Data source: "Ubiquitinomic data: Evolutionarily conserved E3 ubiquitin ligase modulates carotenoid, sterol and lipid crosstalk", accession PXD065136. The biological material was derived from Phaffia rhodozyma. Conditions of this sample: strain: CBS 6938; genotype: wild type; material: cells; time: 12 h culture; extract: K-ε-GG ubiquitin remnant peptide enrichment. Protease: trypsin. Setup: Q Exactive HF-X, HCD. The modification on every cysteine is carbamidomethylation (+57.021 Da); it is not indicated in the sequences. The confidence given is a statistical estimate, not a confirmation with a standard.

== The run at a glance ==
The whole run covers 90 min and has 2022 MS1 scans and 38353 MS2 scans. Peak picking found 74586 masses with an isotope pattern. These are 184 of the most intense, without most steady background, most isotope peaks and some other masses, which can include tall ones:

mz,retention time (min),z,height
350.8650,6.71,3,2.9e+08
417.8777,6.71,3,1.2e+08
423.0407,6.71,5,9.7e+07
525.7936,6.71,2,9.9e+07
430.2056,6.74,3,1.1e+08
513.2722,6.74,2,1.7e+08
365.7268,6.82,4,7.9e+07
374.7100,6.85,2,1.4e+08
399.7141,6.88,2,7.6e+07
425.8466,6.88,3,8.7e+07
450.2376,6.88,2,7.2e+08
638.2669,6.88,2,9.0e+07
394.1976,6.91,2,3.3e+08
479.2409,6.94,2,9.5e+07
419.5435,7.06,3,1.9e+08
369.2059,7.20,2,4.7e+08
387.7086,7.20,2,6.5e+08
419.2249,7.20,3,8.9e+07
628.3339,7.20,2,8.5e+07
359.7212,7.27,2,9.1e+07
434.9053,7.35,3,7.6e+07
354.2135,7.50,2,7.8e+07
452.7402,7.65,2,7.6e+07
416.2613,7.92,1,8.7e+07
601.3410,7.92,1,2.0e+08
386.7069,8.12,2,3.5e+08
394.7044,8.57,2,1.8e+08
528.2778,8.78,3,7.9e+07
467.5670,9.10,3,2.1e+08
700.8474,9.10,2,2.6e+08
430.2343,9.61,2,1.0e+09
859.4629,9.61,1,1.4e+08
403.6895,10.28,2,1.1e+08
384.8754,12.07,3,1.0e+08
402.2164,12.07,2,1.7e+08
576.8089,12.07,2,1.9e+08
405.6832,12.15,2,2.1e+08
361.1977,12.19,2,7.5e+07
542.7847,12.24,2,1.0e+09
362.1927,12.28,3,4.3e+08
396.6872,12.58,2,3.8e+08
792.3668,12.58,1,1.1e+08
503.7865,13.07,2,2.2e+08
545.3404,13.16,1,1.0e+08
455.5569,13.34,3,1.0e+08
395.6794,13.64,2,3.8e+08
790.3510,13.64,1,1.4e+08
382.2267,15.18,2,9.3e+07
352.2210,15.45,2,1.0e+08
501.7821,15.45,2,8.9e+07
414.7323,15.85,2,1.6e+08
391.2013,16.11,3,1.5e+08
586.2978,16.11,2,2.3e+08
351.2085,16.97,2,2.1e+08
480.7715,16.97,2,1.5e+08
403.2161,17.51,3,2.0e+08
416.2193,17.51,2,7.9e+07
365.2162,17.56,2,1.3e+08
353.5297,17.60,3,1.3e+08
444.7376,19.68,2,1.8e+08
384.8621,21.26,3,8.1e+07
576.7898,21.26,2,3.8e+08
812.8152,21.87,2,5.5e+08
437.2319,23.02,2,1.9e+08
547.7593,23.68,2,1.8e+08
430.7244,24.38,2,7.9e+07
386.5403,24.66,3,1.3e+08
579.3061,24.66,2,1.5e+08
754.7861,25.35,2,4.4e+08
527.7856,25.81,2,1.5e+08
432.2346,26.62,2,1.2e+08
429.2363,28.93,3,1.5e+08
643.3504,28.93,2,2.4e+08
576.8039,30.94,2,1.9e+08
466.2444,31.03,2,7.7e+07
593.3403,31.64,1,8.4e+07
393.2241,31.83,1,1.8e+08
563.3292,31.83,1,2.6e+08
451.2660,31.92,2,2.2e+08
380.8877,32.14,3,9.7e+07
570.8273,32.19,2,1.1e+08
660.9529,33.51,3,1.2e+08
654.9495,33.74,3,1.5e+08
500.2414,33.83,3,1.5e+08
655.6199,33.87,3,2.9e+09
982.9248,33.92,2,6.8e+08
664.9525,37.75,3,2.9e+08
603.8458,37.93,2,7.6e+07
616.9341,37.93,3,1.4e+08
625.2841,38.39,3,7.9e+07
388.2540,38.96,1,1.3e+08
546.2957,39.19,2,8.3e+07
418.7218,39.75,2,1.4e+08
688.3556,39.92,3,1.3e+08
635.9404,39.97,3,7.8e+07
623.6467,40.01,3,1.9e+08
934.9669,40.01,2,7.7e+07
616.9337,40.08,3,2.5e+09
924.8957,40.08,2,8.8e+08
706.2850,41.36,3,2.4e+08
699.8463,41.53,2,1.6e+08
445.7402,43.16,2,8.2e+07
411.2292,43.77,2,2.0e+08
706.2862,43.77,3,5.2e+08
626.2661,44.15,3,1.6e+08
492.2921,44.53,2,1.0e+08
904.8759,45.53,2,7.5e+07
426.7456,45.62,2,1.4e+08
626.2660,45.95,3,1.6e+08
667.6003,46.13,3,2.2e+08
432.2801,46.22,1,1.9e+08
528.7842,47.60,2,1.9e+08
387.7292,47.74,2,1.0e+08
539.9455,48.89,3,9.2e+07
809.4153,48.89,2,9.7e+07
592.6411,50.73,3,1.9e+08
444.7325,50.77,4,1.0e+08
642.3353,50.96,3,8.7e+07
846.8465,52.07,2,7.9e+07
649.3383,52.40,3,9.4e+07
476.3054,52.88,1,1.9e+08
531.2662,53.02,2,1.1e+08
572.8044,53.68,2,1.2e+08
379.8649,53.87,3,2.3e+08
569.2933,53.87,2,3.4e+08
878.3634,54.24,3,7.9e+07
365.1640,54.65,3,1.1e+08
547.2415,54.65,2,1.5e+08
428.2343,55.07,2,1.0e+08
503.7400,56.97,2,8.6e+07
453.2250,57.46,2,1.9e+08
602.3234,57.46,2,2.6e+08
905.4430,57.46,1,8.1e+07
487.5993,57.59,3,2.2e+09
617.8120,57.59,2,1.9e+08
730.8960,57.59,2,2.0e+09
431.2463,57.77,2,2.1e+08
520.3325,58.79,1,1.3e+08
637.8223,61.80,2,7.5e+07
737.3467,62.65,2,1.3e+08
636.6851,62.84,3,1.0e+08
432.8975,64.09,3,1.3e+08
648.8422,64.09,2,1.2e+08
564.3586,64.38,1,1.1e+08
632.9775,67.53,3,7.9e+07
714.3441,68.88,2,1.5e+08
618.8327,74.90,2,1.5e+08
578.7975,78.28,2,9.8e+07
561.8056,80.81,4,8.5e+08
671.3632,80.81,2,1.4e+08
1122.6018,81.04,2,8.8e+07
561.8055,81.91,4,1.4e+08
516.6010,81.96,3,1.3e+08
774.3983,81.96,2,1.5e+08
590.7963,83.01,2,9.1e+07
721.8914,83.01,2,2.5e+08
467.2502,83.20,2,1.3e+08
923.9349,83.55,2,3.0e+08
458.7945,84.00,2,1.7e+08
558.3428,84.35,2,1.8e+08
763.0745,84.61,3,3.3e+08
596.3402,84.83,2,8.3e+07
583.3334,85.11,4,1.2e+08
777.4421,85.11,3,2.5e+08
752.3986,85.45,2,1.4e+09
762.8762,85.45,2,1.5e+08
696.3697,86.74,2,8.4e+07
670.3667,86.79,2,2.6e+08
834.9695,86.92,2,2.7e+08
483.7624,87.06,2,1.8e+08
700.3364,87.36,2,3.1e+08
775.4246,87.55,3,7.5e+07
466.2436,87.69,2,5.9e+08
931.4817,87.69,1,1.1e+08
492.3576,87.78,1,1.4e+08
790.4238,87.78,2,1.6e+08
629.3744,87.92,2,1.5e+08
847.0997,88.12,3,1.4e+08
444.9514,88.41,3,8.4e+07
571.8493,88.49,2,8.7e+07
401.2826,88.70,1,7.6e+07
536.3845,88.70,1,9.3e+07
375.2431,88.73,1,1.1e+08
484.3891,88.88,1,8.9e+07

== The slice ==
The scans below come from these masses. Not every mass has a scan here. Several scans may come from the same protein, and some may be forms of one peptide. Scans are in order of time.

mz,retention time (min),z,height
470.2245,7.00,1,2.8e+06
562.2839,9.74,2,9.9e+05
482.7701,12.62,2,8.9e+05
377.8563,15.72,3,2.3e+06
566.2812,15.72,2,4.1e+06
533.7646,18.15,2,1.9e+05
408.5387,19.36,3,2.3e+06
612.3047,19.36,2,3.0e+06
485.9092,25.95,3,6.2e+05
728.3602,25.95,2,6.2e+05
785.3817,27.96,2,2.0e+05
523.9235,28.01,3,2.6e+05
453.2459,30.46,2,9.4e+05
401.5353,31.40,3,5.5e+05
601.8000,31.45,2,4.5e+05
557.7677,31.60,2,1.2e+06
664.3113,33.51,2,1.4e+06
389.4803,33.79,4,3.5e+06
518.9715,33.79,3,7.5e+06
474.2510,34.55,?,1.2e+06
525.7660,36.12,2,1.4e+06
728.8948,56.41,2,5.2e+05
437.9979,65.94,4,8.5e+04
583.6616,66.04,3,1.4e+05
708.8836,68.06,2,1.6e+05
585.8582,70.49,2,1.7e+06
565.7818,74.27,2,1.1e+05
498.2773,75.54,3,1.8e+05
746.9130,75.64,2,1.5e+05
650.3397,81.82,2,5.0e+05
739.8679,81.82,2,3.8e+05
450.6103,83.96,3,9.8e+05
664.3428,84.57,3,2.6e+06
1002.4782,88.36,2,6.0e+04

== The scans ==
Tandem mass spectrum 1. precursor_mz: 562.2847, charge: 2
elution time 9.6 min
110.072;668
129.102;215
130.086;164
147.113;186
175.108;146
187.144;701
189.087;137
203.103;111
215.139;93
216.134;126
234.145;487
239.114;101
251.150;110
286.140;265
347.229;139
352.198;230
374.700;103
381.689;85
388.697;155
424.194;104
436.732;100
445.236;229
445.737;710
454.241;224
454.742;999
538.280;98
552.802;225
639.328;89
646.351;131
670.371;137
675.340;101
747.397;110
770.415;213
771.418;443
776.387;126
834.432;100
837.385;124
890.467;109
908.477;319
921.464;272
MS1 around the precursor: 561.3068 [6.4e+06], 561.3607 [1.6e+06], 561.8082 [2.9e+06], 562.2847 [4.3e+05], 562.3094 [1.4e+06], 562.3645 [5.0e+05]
Marked peaks:
ion	m/z
y6	646.351
y7 +T	747.397
y8 +S	834.432
y9 +S	921.464
b2 +TT	203.103
a2	175.108
Sequences that fit:
- TTSSTSSTPVR | strong

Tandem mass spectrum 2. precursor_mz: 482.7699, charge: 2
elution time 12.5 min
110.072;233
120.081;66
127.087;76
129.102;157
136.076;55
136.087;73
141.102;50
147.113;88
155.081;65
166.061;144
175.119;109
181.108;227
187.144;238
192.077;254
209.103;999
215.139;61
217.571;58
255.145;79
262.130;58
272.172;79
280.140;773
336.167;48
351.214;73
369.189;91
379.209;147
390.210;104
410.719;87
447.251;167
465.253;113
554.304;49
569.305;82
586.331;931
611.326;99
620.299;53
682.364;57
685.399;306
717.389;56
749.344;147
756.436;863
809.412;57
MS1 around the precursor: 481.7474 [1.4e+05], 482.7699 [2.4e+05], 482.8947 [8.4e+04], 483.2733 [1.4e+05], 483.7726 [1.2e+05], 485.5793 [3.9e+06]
Marked peaks:
ion	m/z
y1 +R	175.119
y5	586.331
y6 +V	685.399
y7 +A	756.436
y8^2+ +H	447.251
b2 +AH	209.103
b3 +A	280.140
b4 +V	379.209
y5-17	569.305
b3-18	262.130
a2	181.108
a4	351.214
imm H	110.072
Sequences that fit:
- AHAVPINSR | very strong

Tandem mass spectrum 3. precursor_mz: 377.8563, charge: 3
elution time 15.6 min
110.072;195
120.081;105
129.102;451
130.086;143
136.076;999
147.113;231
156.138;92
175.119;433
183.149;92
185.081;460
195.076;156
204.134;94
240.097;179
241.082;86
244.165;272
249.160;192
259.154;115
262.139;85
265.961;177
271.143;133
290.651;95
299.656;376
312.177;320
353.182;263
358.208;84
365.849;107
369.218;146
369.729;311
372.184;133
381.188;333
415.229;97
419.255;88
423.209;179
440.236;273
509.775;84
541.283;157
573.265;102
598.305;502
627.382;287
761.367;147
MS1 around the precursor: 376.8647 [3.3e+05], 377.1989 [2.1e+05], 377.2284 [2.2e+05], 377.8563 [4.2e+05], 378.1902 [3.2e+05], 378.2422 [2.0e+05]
Marked peaks:
ion	m/z
y1 +R	175.119
y2 +H	312.177
y3 +Q	440.236
y4 +T	541.283
y4^2+	271.143
y5 +G	598.305
y5^2+	299.656
y6 +Y	761.367
y6^2+	381.188
y3-17	423.209
y4-18^2+	262.139
y5-18^2+	290.651
b2-18	240.097
b2-17	241.082
b3-18	353.182
b5-18	573.265
precursor-17^3+	372.184
imm H	110.072
imm Y	136.076
Sequences that fit:
- QELYGTQHR | very strong

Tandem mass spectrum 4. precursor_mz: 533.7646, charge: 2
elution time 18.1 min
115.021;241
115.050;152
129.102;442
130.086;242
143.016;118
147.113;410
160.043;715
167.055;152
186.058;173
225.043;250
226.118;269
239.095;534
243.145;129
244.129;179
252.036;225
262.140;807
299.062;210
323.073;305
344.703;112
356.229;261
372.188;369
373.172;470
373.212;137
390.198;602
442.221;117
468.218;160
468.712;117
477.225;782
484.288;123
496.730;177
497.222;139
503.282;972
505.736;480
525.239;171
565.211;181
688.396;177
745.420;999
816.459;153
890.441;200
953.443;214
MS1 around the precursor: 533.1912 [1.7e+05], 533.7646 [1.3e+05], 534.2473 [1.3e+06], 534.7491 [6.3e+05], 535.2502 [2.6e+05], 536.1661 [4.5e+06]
Marked peaks:
ion	m/z
y1 +K	147.113
b3 +GSV	244.129
y1-18	129.102
y1-17	130.086
y3-18	243.145
y11-17^2+	496.730
b3-18	226.118
Sequences that fit:
- GSVASM[Oxidation]SLGGGK | weak
- DKSRGFNDK | very weak

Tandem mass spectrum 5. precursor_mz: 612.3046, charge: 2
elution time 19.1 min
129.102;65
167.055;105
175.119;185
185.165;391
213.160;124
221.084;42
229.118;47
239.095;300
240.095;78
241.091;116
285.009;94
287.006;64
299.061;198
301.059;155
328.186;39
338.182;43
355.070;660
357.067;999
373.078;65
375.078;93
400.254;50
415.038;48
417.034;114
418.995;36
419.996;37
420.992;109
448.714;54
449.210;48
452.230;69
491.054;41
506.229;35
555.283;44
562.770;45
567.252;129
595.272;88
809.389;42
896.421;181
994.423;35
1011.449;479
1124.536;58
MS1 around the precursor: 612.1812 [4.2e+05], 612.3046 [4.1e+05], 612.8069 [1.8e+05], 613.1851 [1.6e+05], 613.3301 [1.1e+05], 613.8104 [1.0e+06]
Marked peaks:
ion	m/z
y1 +R	175.119
y2 +Y	338.182
y4 +DN	567.252
y5 +K[GG]	809.389
y6 +S	896.421
y6^2+	448.714
y7 +D	1011.449
y7^2+	506.229
y8 +L	1124.536
y8^2+	562.770
b2 +VL	213.160
b3 +D	328.186
y7-17	994.423
a2	185.165
Sequences that fit:
- VLDSK[GG]DNYR | very strong

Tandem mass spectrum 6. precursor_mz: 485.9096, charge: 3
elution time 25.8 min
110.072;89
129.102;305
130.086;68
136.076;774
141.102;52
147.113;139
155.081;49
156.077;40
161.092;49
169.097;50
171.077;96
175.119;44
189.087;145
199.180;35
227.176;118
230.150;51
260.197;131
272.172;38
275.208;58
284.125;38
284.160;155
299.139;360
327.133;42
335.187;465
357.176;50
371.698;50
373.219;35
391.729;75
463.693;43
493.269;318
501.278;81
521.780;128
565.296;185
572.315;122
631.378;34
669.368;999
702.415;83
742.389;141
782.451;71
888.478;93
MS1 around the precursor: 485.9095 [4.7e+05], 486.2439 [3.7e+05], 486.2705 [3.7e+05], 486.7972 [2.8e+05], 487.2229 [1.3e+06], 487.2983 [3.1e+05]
Marked peaks:
ion	m/z
y1 +K	147.113
y2 +K	275.208
y5 +QEV	631.378
y6 +A	702.415
y8 +GE	888.478
y9^2+ +P	493.269
y10^2+ +G	521.780
y11^2+ +S	565.296
b2 +YY	327.133
y1-18	129.102
y1-17	130.086
a2	299.139
internal PGE	284.125
internal QEV	357.176
imm Y	136.076
Sequences that fit:
- YYSGPGEAQEVKK | very strong
Likely interfering peptide: TSLPAQTPR (2+, m/z 485.77): y1 175.119, b2 189.087, y2 272.172, y3 373.219, y4 501.278, y5 572.315, y6 669.368, y7 782.451

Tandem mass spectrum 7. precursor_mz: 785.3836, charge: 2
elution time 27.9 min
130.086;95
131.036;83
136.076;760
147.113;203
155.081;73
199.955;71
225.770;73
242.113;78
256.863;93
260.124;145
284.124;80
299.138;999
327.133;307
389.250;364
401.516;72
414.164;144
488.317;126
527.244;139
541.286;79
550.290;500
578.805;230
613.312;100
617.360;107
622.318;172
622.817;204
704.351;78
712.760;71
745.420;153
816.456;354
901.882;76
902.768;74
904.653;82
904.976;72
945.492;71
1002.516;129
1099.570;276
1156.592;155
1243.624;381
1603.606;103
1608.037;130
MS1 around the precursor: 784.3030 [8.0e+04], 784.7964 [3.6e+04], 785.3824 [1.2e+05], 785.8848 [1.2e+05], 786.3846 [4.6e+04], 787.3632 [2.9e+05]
Relative to scan 6, the neutral mass is about 114.05 Da heavier. Recurring here: scan 6's b2 and y1. Moved by the same mass, divided by the ion's charge: scan 6's y2 to 389.250, y5 to 745.420, y6 to 816.456, y8 to 1002.516, y9^2+ to 550.290.
Marked peaks:
ion	m/z
y1 +K	147.113
y2 +K[GG]	389.250
y3 +V	488.317
y4 +E	617.360
y5 +Q	745.420
y6 +A	816.456
y7 +E	945.492
y8 +G	1002.516
y9 +P	1099.570
y9^2+	550.290
y10 +G	1156.592
y10^2+	578.805
y11 +S	1243.624
y11^2+	622.318
b2 +YY	327.133
b3 +S	414.164
y1-17	130.086
y9-18^2+	541.286
y11-18^2+	613.312
a2	299.138
internal GP	155.081
internal SGP	242.113
internal PGE	284.124
imm Y	136.076
y11^2+ isotope	622.817
Sequences that fit:
- YYSGPGEAQEVK[GG]K | strong

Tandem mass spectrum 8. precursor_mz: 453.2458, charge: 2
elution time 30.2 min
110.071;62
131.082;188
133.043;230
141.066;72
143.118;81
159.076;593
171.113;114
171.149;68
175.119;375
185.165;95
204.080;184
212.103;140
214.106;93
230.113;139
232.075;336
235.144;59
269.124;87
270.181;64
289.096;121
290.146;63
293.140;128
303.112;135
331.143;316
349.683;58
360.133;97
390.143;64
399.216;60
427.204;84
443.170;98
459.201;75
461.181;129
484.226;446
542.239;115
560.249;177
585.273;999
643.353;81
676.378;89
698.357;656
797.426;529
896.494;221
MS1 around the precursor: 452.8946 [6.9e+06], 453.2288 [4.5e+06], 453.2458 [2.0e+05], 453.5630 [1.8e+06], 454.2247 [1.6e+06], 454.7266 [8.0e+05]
Marked peaks: no ion series assigned
Sequences that fit: unknown
Part of the spectrum fits: TGACAVVITGHDR (3+, m/z 452.89): b2 159.076, y1 175.119, b3 230.113, y2 290.146, b4 390.143, y3 427.204, b5 461.181, y4 484.226, b6 560.249, y5 585.273, y6 698.357, y7 797.426, y8 896.494

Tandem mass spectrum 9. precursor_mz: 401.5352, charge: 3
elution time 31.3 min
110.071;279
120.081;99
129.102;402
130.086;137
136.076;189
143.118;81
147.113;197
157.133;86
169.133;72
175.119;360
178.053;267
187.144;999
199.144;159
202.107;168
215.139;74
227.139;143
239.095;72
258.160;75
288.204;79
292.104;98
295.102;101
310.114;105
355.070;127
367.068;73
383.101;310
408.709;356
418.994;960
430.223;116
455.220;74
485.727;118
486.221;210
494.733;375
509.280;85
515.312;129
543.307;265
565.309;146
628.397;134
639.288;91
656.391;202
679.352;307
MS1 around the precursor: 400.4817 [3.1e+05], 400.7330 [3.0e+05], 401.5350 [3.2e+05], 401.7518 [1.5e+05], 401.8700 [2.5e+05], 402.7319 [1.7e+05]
Marked peaks:
ion	m/z
y1 +R	175.119
y2 +L	288.204
y4 +NY	565.309
y5 +N	679.352
y6^2+ +H	408.709
y8^2+ +GD	494.733
b2 +TI	215.139
y8-18^2+	485.727
y8-17^2+	486.221
a2	187.144
internal GDH	310.114
imm H	110.071
imm Y	136.076
Sequences that fit:
- TIGDHNNYLR | very strong

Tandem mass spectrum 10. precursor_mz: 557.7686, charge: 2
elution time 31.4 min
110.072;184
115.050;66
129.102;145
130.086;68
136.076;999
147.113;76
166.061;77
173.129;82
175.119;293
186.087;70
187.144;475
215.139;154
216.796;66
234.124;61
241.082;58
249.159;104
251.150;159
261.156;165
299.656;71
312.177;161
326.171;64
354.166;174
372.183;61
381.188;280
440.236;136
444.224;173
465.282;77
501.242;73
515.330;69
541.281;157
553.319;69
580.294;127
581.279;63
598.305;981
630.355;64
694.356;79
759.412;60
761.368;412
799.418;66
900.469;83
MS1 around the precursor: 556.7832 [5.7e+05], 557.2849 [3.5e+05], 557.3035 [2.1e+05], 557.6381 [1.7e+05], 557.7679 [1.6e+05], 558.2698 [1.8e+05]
Compared with scan 3, the neutral mass is about 17.02 Da lighter. Recurring here: scan 3's y1, y2, y3, y4, y5, y5^2+, y6 and y6^2+.
Marked peaks:
ion	m/z
y1 +R	175.119
y2 +H	312.177
y3 +Q	440.236
y4 +T	541.281
y5 +G	598.305
y5^2+	299.656
y6 +Y	761.368
y6^2+	381.188
b2 +[Gln->pyro-Glu]-QE	241.082
b3 +L	354.166
y5-18	580.294
y5-17	581.279
y6-18^2+	372.183
a3	326.171
imm H	110.072
imm Y	136.076
Sequences that fit:
- [Gln->pyro-Glu]-QELYGTQHR | very strong

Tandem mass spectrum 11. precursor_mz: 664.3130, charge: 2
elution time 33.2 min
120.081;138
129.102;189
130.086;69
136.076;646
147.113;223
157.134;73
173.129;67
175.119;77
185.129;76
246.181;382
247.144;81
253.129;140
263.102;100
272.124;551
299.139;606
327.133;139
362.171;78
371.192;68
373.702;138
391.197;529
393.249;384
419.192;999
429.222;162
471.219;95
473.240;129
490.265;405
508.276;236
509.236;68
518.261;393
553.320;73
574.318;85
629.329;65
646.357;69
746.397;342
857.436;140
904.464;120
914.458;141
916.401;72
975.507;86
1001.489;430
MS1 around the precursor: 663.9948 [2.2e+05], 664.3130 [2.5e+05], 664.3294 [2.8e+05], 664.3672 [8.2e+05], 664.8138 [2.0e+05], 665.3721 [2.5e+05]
Compared with scan 6, this peptide measures about 128.10 Da lighter. Recurring here: that scan's b2 and y1. Shifted by that mass, divided by the ion's charge: scan 6's y6 to 574.318 (y5 here), y9^2+ to 429.222 (y8^2+ here).
Marked peaks:
ion	m/z
y1 +K	147.113
y2 +V	246.181
y5 +AQE	574.318
y8 +PGE	857.436
y8^2+	429.222
y9 +G	914.458
y10 +S	1001.489
b2 +YY	327.133
y1-18	129.102
y1-17	130.086
a2	299.139
imm Y	136.076
Sequences that fit:
- YYSGPGEAQEVK | very strong

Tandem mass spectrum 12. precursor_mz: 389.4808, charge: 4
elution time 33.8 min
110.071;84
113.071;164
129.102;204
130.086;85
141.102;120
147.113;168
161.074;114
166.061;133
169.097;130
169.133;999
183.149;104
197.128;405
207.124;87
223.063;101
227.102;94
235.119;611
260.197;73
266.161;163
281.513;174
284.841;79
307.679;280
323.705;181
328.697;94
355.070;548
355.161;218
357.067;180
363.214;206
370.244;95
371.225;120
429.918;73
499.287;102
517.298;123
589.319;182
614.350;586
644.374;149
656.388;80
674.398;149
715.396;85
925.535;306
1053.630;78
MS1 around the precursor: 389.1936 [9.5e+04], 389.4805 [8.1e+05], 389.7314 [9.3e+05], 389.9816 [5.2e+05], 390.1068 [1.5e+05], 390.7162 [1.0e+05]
Marked peaks:
ion	m/z
y1 +K	147.113
y2 +L	260.197
y4 +EQ	517.298
y5 +P	614.350
y5^2+	307.679
y6 +T	715.396
y8 +PI	925.535
y9 +K	1053.630
y11^2+ +PH	644.374
y11^3+	429.918
b2 +AP	169.097
y1-18	129.102
y1-17	130.086
y3-18	370.244
y3-17	371.225
y4-18	499.287
a2	141.102
internal PEQ	355.161
internal PHK	363.214
internal PVPHKP	656.388
internal PHKPIT	674.398
imm H	110.071
Sequences that fit:
- APVPHKPITPEQLK | very strong

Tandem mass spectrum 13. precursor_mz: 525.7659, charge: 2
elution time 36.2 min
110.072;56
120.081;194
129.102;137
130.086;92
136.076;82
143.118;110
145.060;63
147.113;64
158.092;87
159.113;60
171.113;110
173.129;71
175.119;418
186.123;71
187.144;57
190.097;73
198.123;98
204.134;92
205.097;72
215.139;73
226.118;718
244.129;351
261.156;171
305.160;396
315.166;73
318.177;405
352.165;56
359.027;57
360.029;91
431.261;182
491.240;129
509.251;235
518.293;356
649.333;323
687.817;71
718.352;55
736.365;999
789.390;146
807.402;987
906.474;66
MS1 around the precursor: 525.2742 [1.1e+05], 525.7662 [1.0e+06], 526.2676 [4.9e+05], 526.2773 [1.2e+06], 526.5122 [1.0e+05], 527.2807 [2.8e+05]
Marked peaks:
ion	m/z
y1 +K	147.113
y2 +G	204.134
y3 +G	261.156
y4 +G	318.177
y5 +L	431.261
y6 +S	518.293
y7 +M	649.333
y8 +S	736.365
y9 +A	807.402
y10 +V	906.474
b2 +GS	145.060
b3 +V	244.129
b4 +A	315.166
y1-18	129.102
y1-17	130.086
y2-18	186.123
y8-18	718.352
y9-18	789.390
b3-18	226.118
internal VA-28	143.118
internal VA	171.113
Sequences that fit:
- GSVASMSLGGGK | very strong

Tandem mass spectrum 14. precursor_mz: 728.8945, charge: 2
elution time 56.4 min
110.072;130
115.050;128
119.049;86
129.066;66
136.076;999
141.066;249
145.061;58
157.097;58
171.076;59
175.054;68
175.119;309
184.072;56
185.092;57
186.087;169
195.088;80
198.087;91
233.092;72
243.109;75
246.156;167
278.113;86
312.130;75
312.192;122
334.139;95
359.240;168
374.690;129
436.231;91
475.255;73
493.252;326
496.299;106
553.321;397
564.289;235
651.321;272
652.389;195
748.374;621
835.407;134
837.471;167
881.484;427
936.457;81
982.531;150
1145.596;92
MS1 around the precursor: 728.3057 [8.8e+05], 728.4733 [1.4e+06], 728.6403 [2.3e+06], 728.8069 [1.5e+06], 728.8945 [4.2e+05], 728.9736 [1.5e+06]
Marked peaks:
ion	m/z
y1 +R	175.119
y9	881.484
y10 +T	982.531
y11 +Y	1145.596
b3 +TPL	312.192
b4 +Y	475.255
imm Y	136.076
Sequences that fit:
- TPLYTPASAPPSVR | moderate

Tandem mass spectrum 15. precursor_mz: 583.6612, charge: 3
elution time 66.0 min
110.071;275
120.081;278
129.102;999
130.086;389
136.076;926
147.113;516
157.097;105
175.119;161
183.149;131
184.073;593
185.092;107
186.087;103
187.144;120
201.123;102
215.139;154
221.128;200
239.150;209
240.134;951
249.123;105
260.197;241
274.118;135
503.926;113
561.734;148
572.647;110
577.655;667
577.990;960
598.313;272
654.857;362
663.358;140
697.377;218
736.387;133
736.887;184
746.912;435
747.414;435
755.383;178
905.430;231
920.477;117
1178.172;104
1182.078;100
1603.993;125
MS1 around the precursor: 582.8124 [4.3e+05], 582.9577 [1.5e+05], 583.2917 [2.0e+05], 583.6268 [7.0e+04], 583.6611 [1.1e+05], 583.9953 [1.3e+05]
Marked peaks:
ion	m/z
y1 +K	147.113
y2 +L	260.197
y11^2+	697.377
y12^2+ +V	746.912
y1-18	129.102
y1-17	130.086
b2-18	239.150
b2-17	240.134
b2-18^2+	120.081
b8-17	920.477
b10-18^2+	598.313
b11-18^2+	654.857
b12-18^2+	736.387
b12-17^2+	736.887
precursor-18^3+	577.655
precursor-17^3+	577.990
imm Y	136.076
y12^2+ isotope	747.414
Sequences that fit:
- QKVERPAQFELYLK | strong

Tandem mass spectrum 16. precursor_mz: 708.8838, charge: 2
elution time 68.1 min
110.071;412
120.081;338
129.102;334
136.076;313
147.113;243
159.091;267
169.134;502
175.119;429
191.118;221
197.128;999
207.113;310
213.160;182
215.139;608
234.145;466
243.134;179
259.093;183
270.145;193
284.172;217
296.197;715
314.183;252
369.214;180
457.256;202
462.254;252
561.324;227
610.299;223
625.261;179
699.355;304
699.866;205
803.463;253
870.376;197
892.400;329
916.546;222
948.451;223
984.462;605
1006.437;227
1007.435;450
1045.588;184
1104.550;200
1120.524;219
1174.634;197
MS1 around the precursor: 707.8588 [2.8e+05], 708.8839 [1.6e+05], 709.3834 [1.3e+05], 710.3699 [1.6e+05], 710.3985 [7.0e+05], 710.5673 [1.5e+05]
Marked peaks:
ion	m/z
y1 +K	147.113
y2 +S	234.145
y4 +LD	462.254
y5 +V	561.324
y6 +K[GG]	803.463
y7 +L	916.546
y8 +E	1045.588
y9 +E	1174.634
b2 +EL	243.134
y1-18	129.102
a2	215.139
Sequences that fit:
- ELEELK[GG]VLDSK | very strong

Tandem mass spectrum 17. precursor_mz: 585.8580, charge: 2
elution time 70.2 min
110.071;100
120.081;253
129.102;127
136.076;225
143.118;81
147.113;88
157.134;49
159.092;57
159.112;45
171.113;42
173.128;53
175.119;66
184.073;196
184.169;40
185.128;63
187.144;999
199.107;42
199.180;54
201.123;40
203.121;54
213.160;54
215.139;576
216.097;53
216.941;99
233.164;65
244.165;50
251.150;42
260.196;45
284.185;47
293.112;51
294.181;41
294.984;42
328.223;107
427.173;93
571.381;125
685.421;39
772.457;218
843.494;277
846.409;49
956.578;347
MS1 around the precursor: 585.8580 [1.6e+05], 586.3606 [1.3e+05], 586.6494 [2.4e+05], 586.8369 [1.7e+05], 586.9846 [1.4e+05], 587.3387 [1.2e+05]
Marked peaks:
ion	m/z
y1 +K	147.113
y2 +L	260.196
y5 +PTL	571.381
y6 +N	685.421
y7 +S	772.457
y8 +A	843.494
y9 +L	956.578
b2 +TL	215.139
b3 +L	328.223
y1-18	129.102
a2	187.144
internal LA-28	157.134
internal PT-28	171.113
internal LA	185.128
internal PT	199.107
Sequences that fit:
- TLLASNPTLLK | very strong

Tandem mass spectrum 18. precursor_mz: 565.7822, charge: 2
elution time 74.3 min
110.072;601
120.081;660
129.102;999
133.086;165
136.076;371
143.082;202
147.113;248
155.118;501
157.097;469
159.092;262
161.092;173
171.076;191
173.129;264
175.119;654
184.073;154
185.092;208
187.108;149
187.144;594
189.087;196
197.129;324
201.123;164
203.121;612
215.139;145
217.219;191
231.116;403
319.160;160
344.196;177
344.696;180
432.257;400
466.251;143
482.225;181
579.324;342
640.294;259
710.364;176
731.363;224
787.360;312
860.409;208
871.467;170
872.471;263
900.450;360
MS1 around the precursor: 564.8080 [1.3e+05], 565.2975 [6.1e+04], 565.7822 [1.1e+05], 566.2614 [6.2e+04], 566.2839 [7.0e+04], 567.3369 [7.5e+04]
Marked peaks:
ion	m/z
y1 +K	147.113
y3 +GD	319.160
y4 +Y	482.225
y6 +SA	640.294
y7 +F	787.360
y8 +L	900.450
b2 +VM	231.116
b3 +L	344.196
y1-18	129.102
a2	203.121
imm F	120.081
imm Y	136.076
Sequences that fit:
- VMLFSAYGDK | very strong

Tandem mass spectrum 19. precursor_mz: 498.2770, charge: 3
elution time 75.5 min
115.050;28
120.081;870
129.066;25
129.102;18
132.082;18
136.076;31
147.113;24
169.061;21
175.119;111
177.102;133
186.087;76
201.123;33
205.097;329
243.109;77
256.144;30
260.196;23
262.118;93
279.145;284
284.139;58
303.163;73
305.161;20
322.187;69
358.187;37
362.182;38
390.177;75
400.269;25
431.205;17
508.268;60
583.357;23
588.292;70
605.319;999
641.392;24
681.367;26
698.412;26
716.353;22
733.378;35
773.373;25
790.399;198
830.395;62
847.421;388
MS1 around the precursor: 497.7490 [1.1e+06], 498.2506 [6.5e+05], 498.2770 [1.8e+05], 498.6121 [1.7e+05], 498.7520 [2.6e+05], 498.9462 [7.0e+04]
Marked peaks:
ion	m/z
y1 +K	147.113
y2 +L	260.196
b6	681.367
y1-18	129.102
a2	201.123
imm F	120.081
imm Y	136.076
Sequences that fit:
- VERPAQFELYLK | strong
Likely interfering peptide: FGGQPWFR (2+, m/z 497.75): y1 175.119, b2 205.097, b3 262.118, y2 322.187, b4 390.177, y3 508.268, y4 605.319, y5 733.378, y6 790.399, y7 847.421

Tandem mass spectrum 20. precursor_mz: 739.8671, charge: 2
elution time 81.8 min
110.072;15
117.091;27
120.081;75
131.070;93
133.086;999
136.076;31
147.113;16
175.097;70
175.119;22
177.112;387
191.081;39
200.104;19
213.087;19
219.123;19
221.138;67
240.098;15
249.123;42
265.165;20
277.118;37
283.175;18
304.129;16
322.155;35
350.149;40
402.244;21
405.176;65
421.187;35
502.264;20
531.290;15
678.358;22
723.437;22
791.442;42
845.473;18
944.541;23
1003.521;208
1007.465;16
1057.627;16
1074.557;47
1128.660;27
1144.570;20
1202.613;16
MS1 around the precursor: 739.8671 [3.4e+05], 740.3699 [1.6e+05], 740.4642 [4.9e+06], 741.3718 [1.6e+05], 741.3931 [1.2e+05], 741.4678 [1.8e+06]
Marked peaks:
ion	m/z
y1 +R	175.119
y3 +VQ	402.244
y4 +E	531.290
y5 +F	678.358
y6 +L	791.442
y8 +PD	1003.521
y8^2+	502.264
y9 +A	1074.557
y10 +Q	1202.613
b2 +FE	277.118
b3 +Q	405.176
a2	249.123
imm F	120.081
Sequences that fit:
- FEQAPDLFEVQR | very strong

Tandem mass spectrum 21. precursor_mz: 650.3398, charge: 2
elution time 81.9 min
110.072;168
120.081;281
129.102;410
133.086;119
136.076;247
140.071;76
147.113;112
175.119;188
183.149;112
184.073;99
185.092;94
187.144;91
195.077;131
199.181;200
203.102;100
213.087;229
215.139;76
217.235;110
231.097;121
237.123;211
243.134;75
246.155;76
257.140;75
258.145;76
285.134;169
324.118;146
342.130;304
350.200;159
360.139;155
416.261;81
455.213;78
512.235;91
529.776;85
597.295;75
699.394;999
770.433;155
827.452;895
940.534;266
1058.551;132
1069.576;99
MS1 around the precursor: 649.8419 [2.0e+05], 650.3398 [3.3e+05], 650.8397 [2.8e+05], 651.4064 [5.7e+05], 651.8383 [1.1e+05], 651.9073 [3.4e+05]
Marked peaks:
ion	m/z
y1 +R	175.119
y2 +A	246.155
y4 +GL	416.261
y6 +PW	699.394
y6^2+	350.200
y7 +A	770.433
y8 +G	827.452
y9 +L	940.534
y10 +E	1069.576
b2 +ET	231.097
b3 +E	360.139
b2-18	213.087
b3-18	342.130
b4-18	455.213
b5-18	512.235
a2	203.102
internal EL-28	215.139
internal EL	243.134
Sequences that fit:
- ETELGAPWGLAR | very strong

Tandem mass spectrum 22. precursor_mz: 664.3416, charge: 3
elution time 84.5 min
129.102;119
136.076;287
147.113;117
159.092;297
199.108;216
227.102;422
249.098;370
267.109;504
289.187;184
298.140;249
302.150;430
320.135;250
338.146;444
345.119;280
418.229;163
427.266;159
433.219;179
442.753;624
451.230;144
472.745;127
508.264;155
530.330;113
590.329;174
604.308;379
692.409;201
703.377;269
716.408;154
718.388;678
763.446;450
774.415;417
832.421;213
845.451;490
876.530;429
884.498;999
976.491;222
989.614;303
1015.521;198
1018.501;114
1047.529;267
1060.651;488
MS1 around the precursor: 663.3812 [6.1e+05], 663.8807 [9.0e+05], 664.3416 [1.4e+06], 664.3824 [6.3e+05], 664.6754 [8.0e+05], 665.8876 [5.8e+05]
Marked peaks:
ion	m/z
y1 +K	147.113
y3 +AA	289.187
y4 +E	418.229
y5 +W	604.308
y6 +V	703.377
y7 +A	774.415
y8 +A	845.451
y9 +M	976.491
y10 +A	1047.529
b3 +K[GG]LA	427.266
b4 +Y	590.329
b5 +Q	718.388
b7^2+ +PE	472.745
b8 +A	1015.521
b8^2+	508.264
y1-18	129.102
internal PEA	298.140
imm Y	136.076
imm W	159.092
Sequences that fit:
- K[GG]LAYQPEAMAAVWEAAK | very strong

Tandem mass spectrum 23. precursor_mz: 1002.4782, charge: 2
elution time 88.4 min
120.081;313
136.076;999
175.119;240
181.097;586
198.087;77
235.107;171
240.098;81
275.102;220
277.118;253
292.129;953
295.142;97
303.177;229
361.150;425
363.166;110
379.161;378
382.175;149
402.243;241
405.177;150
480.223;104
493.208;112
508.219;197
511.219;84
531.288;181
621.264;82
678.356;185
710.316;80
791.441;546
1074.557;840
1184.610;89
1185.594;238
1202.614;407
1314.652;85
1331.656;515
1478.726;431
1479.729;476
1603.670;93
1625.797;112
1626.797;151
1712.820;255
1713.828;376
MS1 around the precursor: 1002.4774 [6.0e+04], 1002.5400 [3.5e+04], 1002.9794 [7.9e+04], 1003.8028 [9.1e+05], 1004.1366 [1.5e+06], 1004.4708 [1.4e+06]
Relative to scan 20, the neutral mass is about 525.22 Da heavier. The peaks in common include scan 20's y1, y3, y4, y5, y6, y9 and y10.
Marked peaks:
ion	m/z
y1 +R	175.119
y2 +Q	303.177
y3 +V	402.243
y4 +E	531.288
y5 +F	678.356
y6 +L	791.441
y9 +APD	1074.557
y10 +Q	1202.614
y11 +E	1331.656
y12 +F	1478.726
y13 +F	1625.797
y14 +S	1712.820
b2 +YQ	292.129
b3 +S	379.161
y10-18	1184.610
y10-17	1185.594
b2-17	275.102
b3-18	361.150
b4-18	508.219
internal SF	235.107
internal FE	277.118
internal FF	295.142
internal QSF	363.166
internal SFF	382.175
internal FEQ	405.177
internal SFFE	511.219
imm F	120.081
imm Y	136.076
y12 isotope	1479.729
y13 isotope	1626.797
y14 isotope	1713.828
Sequences that fit:
- YQSFFEQAPDLFEVQR | very strong

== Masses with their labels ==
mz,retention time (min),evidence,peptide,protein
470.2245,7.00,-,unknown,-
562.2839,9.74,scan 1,TTSSTSSTPVR,Arm repeat-containing protein (A0A0F7SKD4)
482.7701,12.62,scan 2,AHAVPINSR,Phosphotyrosine protein phosphatase (A0A0F7SL26)
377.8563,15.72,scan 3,QELYGTQHR,COX6
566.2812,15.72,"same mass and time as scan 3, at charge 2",QELYGTQHR,COX6
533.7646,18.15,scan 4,GSVASM[Oxidation]SLGGGK (uncertain),"Serine-type endopeptidase (A0A0F7SPB2), if the peptide is right"
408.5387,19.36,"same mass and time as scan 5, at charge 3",VLDSK[GG]DNYR,Rho gtpase activation protein (A0A0F7SGV9)
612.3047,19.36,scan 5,VLDSK[GG]DNYR,Rho gtpase activation protein (A0A0F7SGV9)
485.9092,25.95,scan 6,YYSGPGEAQEVKK,COX6
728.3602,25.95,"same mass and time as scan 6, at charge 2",YYSGPGEAQEVKK,COX6
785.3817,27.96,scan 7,YYSGPGEAQEVK[GG]K,COX6
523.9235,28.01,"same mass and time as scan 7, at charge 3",YYSGPGEAQEVK[GG]K,COX6
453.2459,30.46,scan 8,unknown,-
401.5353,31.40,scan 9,TIGDHNNYLR,Rho gtpase activation protein (A0A0F7SGV9)
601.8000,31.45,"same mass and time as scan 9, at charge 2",TIGDHNNYLR,Rho gtpase activation protein (A0A0F7SGV9)
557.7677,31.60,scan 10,[Gln->pyro-Glu]-QELYGTQHR,COX6
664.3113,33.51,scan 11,YYSGPGEAQEVK,COX6
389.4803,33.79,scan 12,APVPHKPITPEQLK,Serine-type endopeptidase (A0A0F7SPB2)
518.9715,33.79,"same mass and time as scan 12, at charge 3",APVPHKPITPEQLK,Serine-type endopeptidase (A0A0F7SPB2)
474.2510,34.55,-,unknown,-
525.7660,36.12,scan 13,GSVASMSLGGGK,Serine-type endopeptidase (A0A0F7SPB2)
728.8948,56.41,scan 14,TPLYTPASAPPSVR (uncertain),"Serine-type endopeptidase (A0A0F7SPB2), if the peptide is right"
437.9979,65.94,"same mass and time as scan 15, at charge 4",QKVERPAQFELYLK,COX6
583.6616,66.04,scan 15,QKVERPAQFELYLK,COX6
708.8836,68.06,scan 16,ELEELK[GG]VLDSK,Rho gtpase activation protein (A0A0F7SGV9)
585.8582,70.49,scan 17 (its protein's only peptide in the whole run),TLLASNPTLLK,peptidyl-tRNA hydrolase (A0A0F7SWL1) (rests on one peptide)
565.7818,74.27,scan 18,VMLFSAYGDK,Phosphotyrosine protein phosphatase (A0A0F7SL26)
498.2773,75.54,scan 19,VERPAQFELYLK,COX6
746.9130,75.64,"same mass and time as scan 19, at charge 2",VERPAQFELYLK,COX6
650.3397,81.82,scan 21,ETELGAPWGLAR,Serine-type endopeptidase (A0A0F7SPB2)
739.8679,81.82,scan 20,FEQAPDLFEVQR,COX6
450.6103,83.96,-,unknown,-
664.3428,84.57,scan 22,K[GG]LAYQPEAMAAVWEAAK,Serine-type endopeptidase (A0A0F7SPB2)
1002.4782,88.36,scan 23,YQSFFEQAPDLFEVQR,COX6

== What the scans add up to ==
- Scans 2 and 18: 2 peptides of Phosphotyrosine protein phosphatase (A0A0F7SL26, Phaffia rhodozyma). These scans cover residues 65-73 and 113-122 of its 159 residues.
- Scans 3, 6, 7, 10, 11, 15, 19, 20 and 23: 7 peptides of Cytochrome c oxidase subunit 6, mitochondrial (COX6, A0A0F7SWQ9, Phaffia rhodozyma). These scans cover residues 52-67, 109-122, 137-145 and 148-160 of its 160 residues.
- Scans 5, 9 and 16: 3 peptides of Rho gtpase activation protein (A0A0F7SGV9, Phaffia rhodozyma). These scans cover residues 543-557 and 590-599 of its 742 residues.
- Scans 12, 13, 21 and 22: 4 peptides of Serine-type endopeptidase (A0A0F7SPB2, Phaffia rhodozyma). These scans cover residues 145-156, 289-300, 410-426 and 443-456 of its 489 residues. Scans 4 and 14 may belong here too.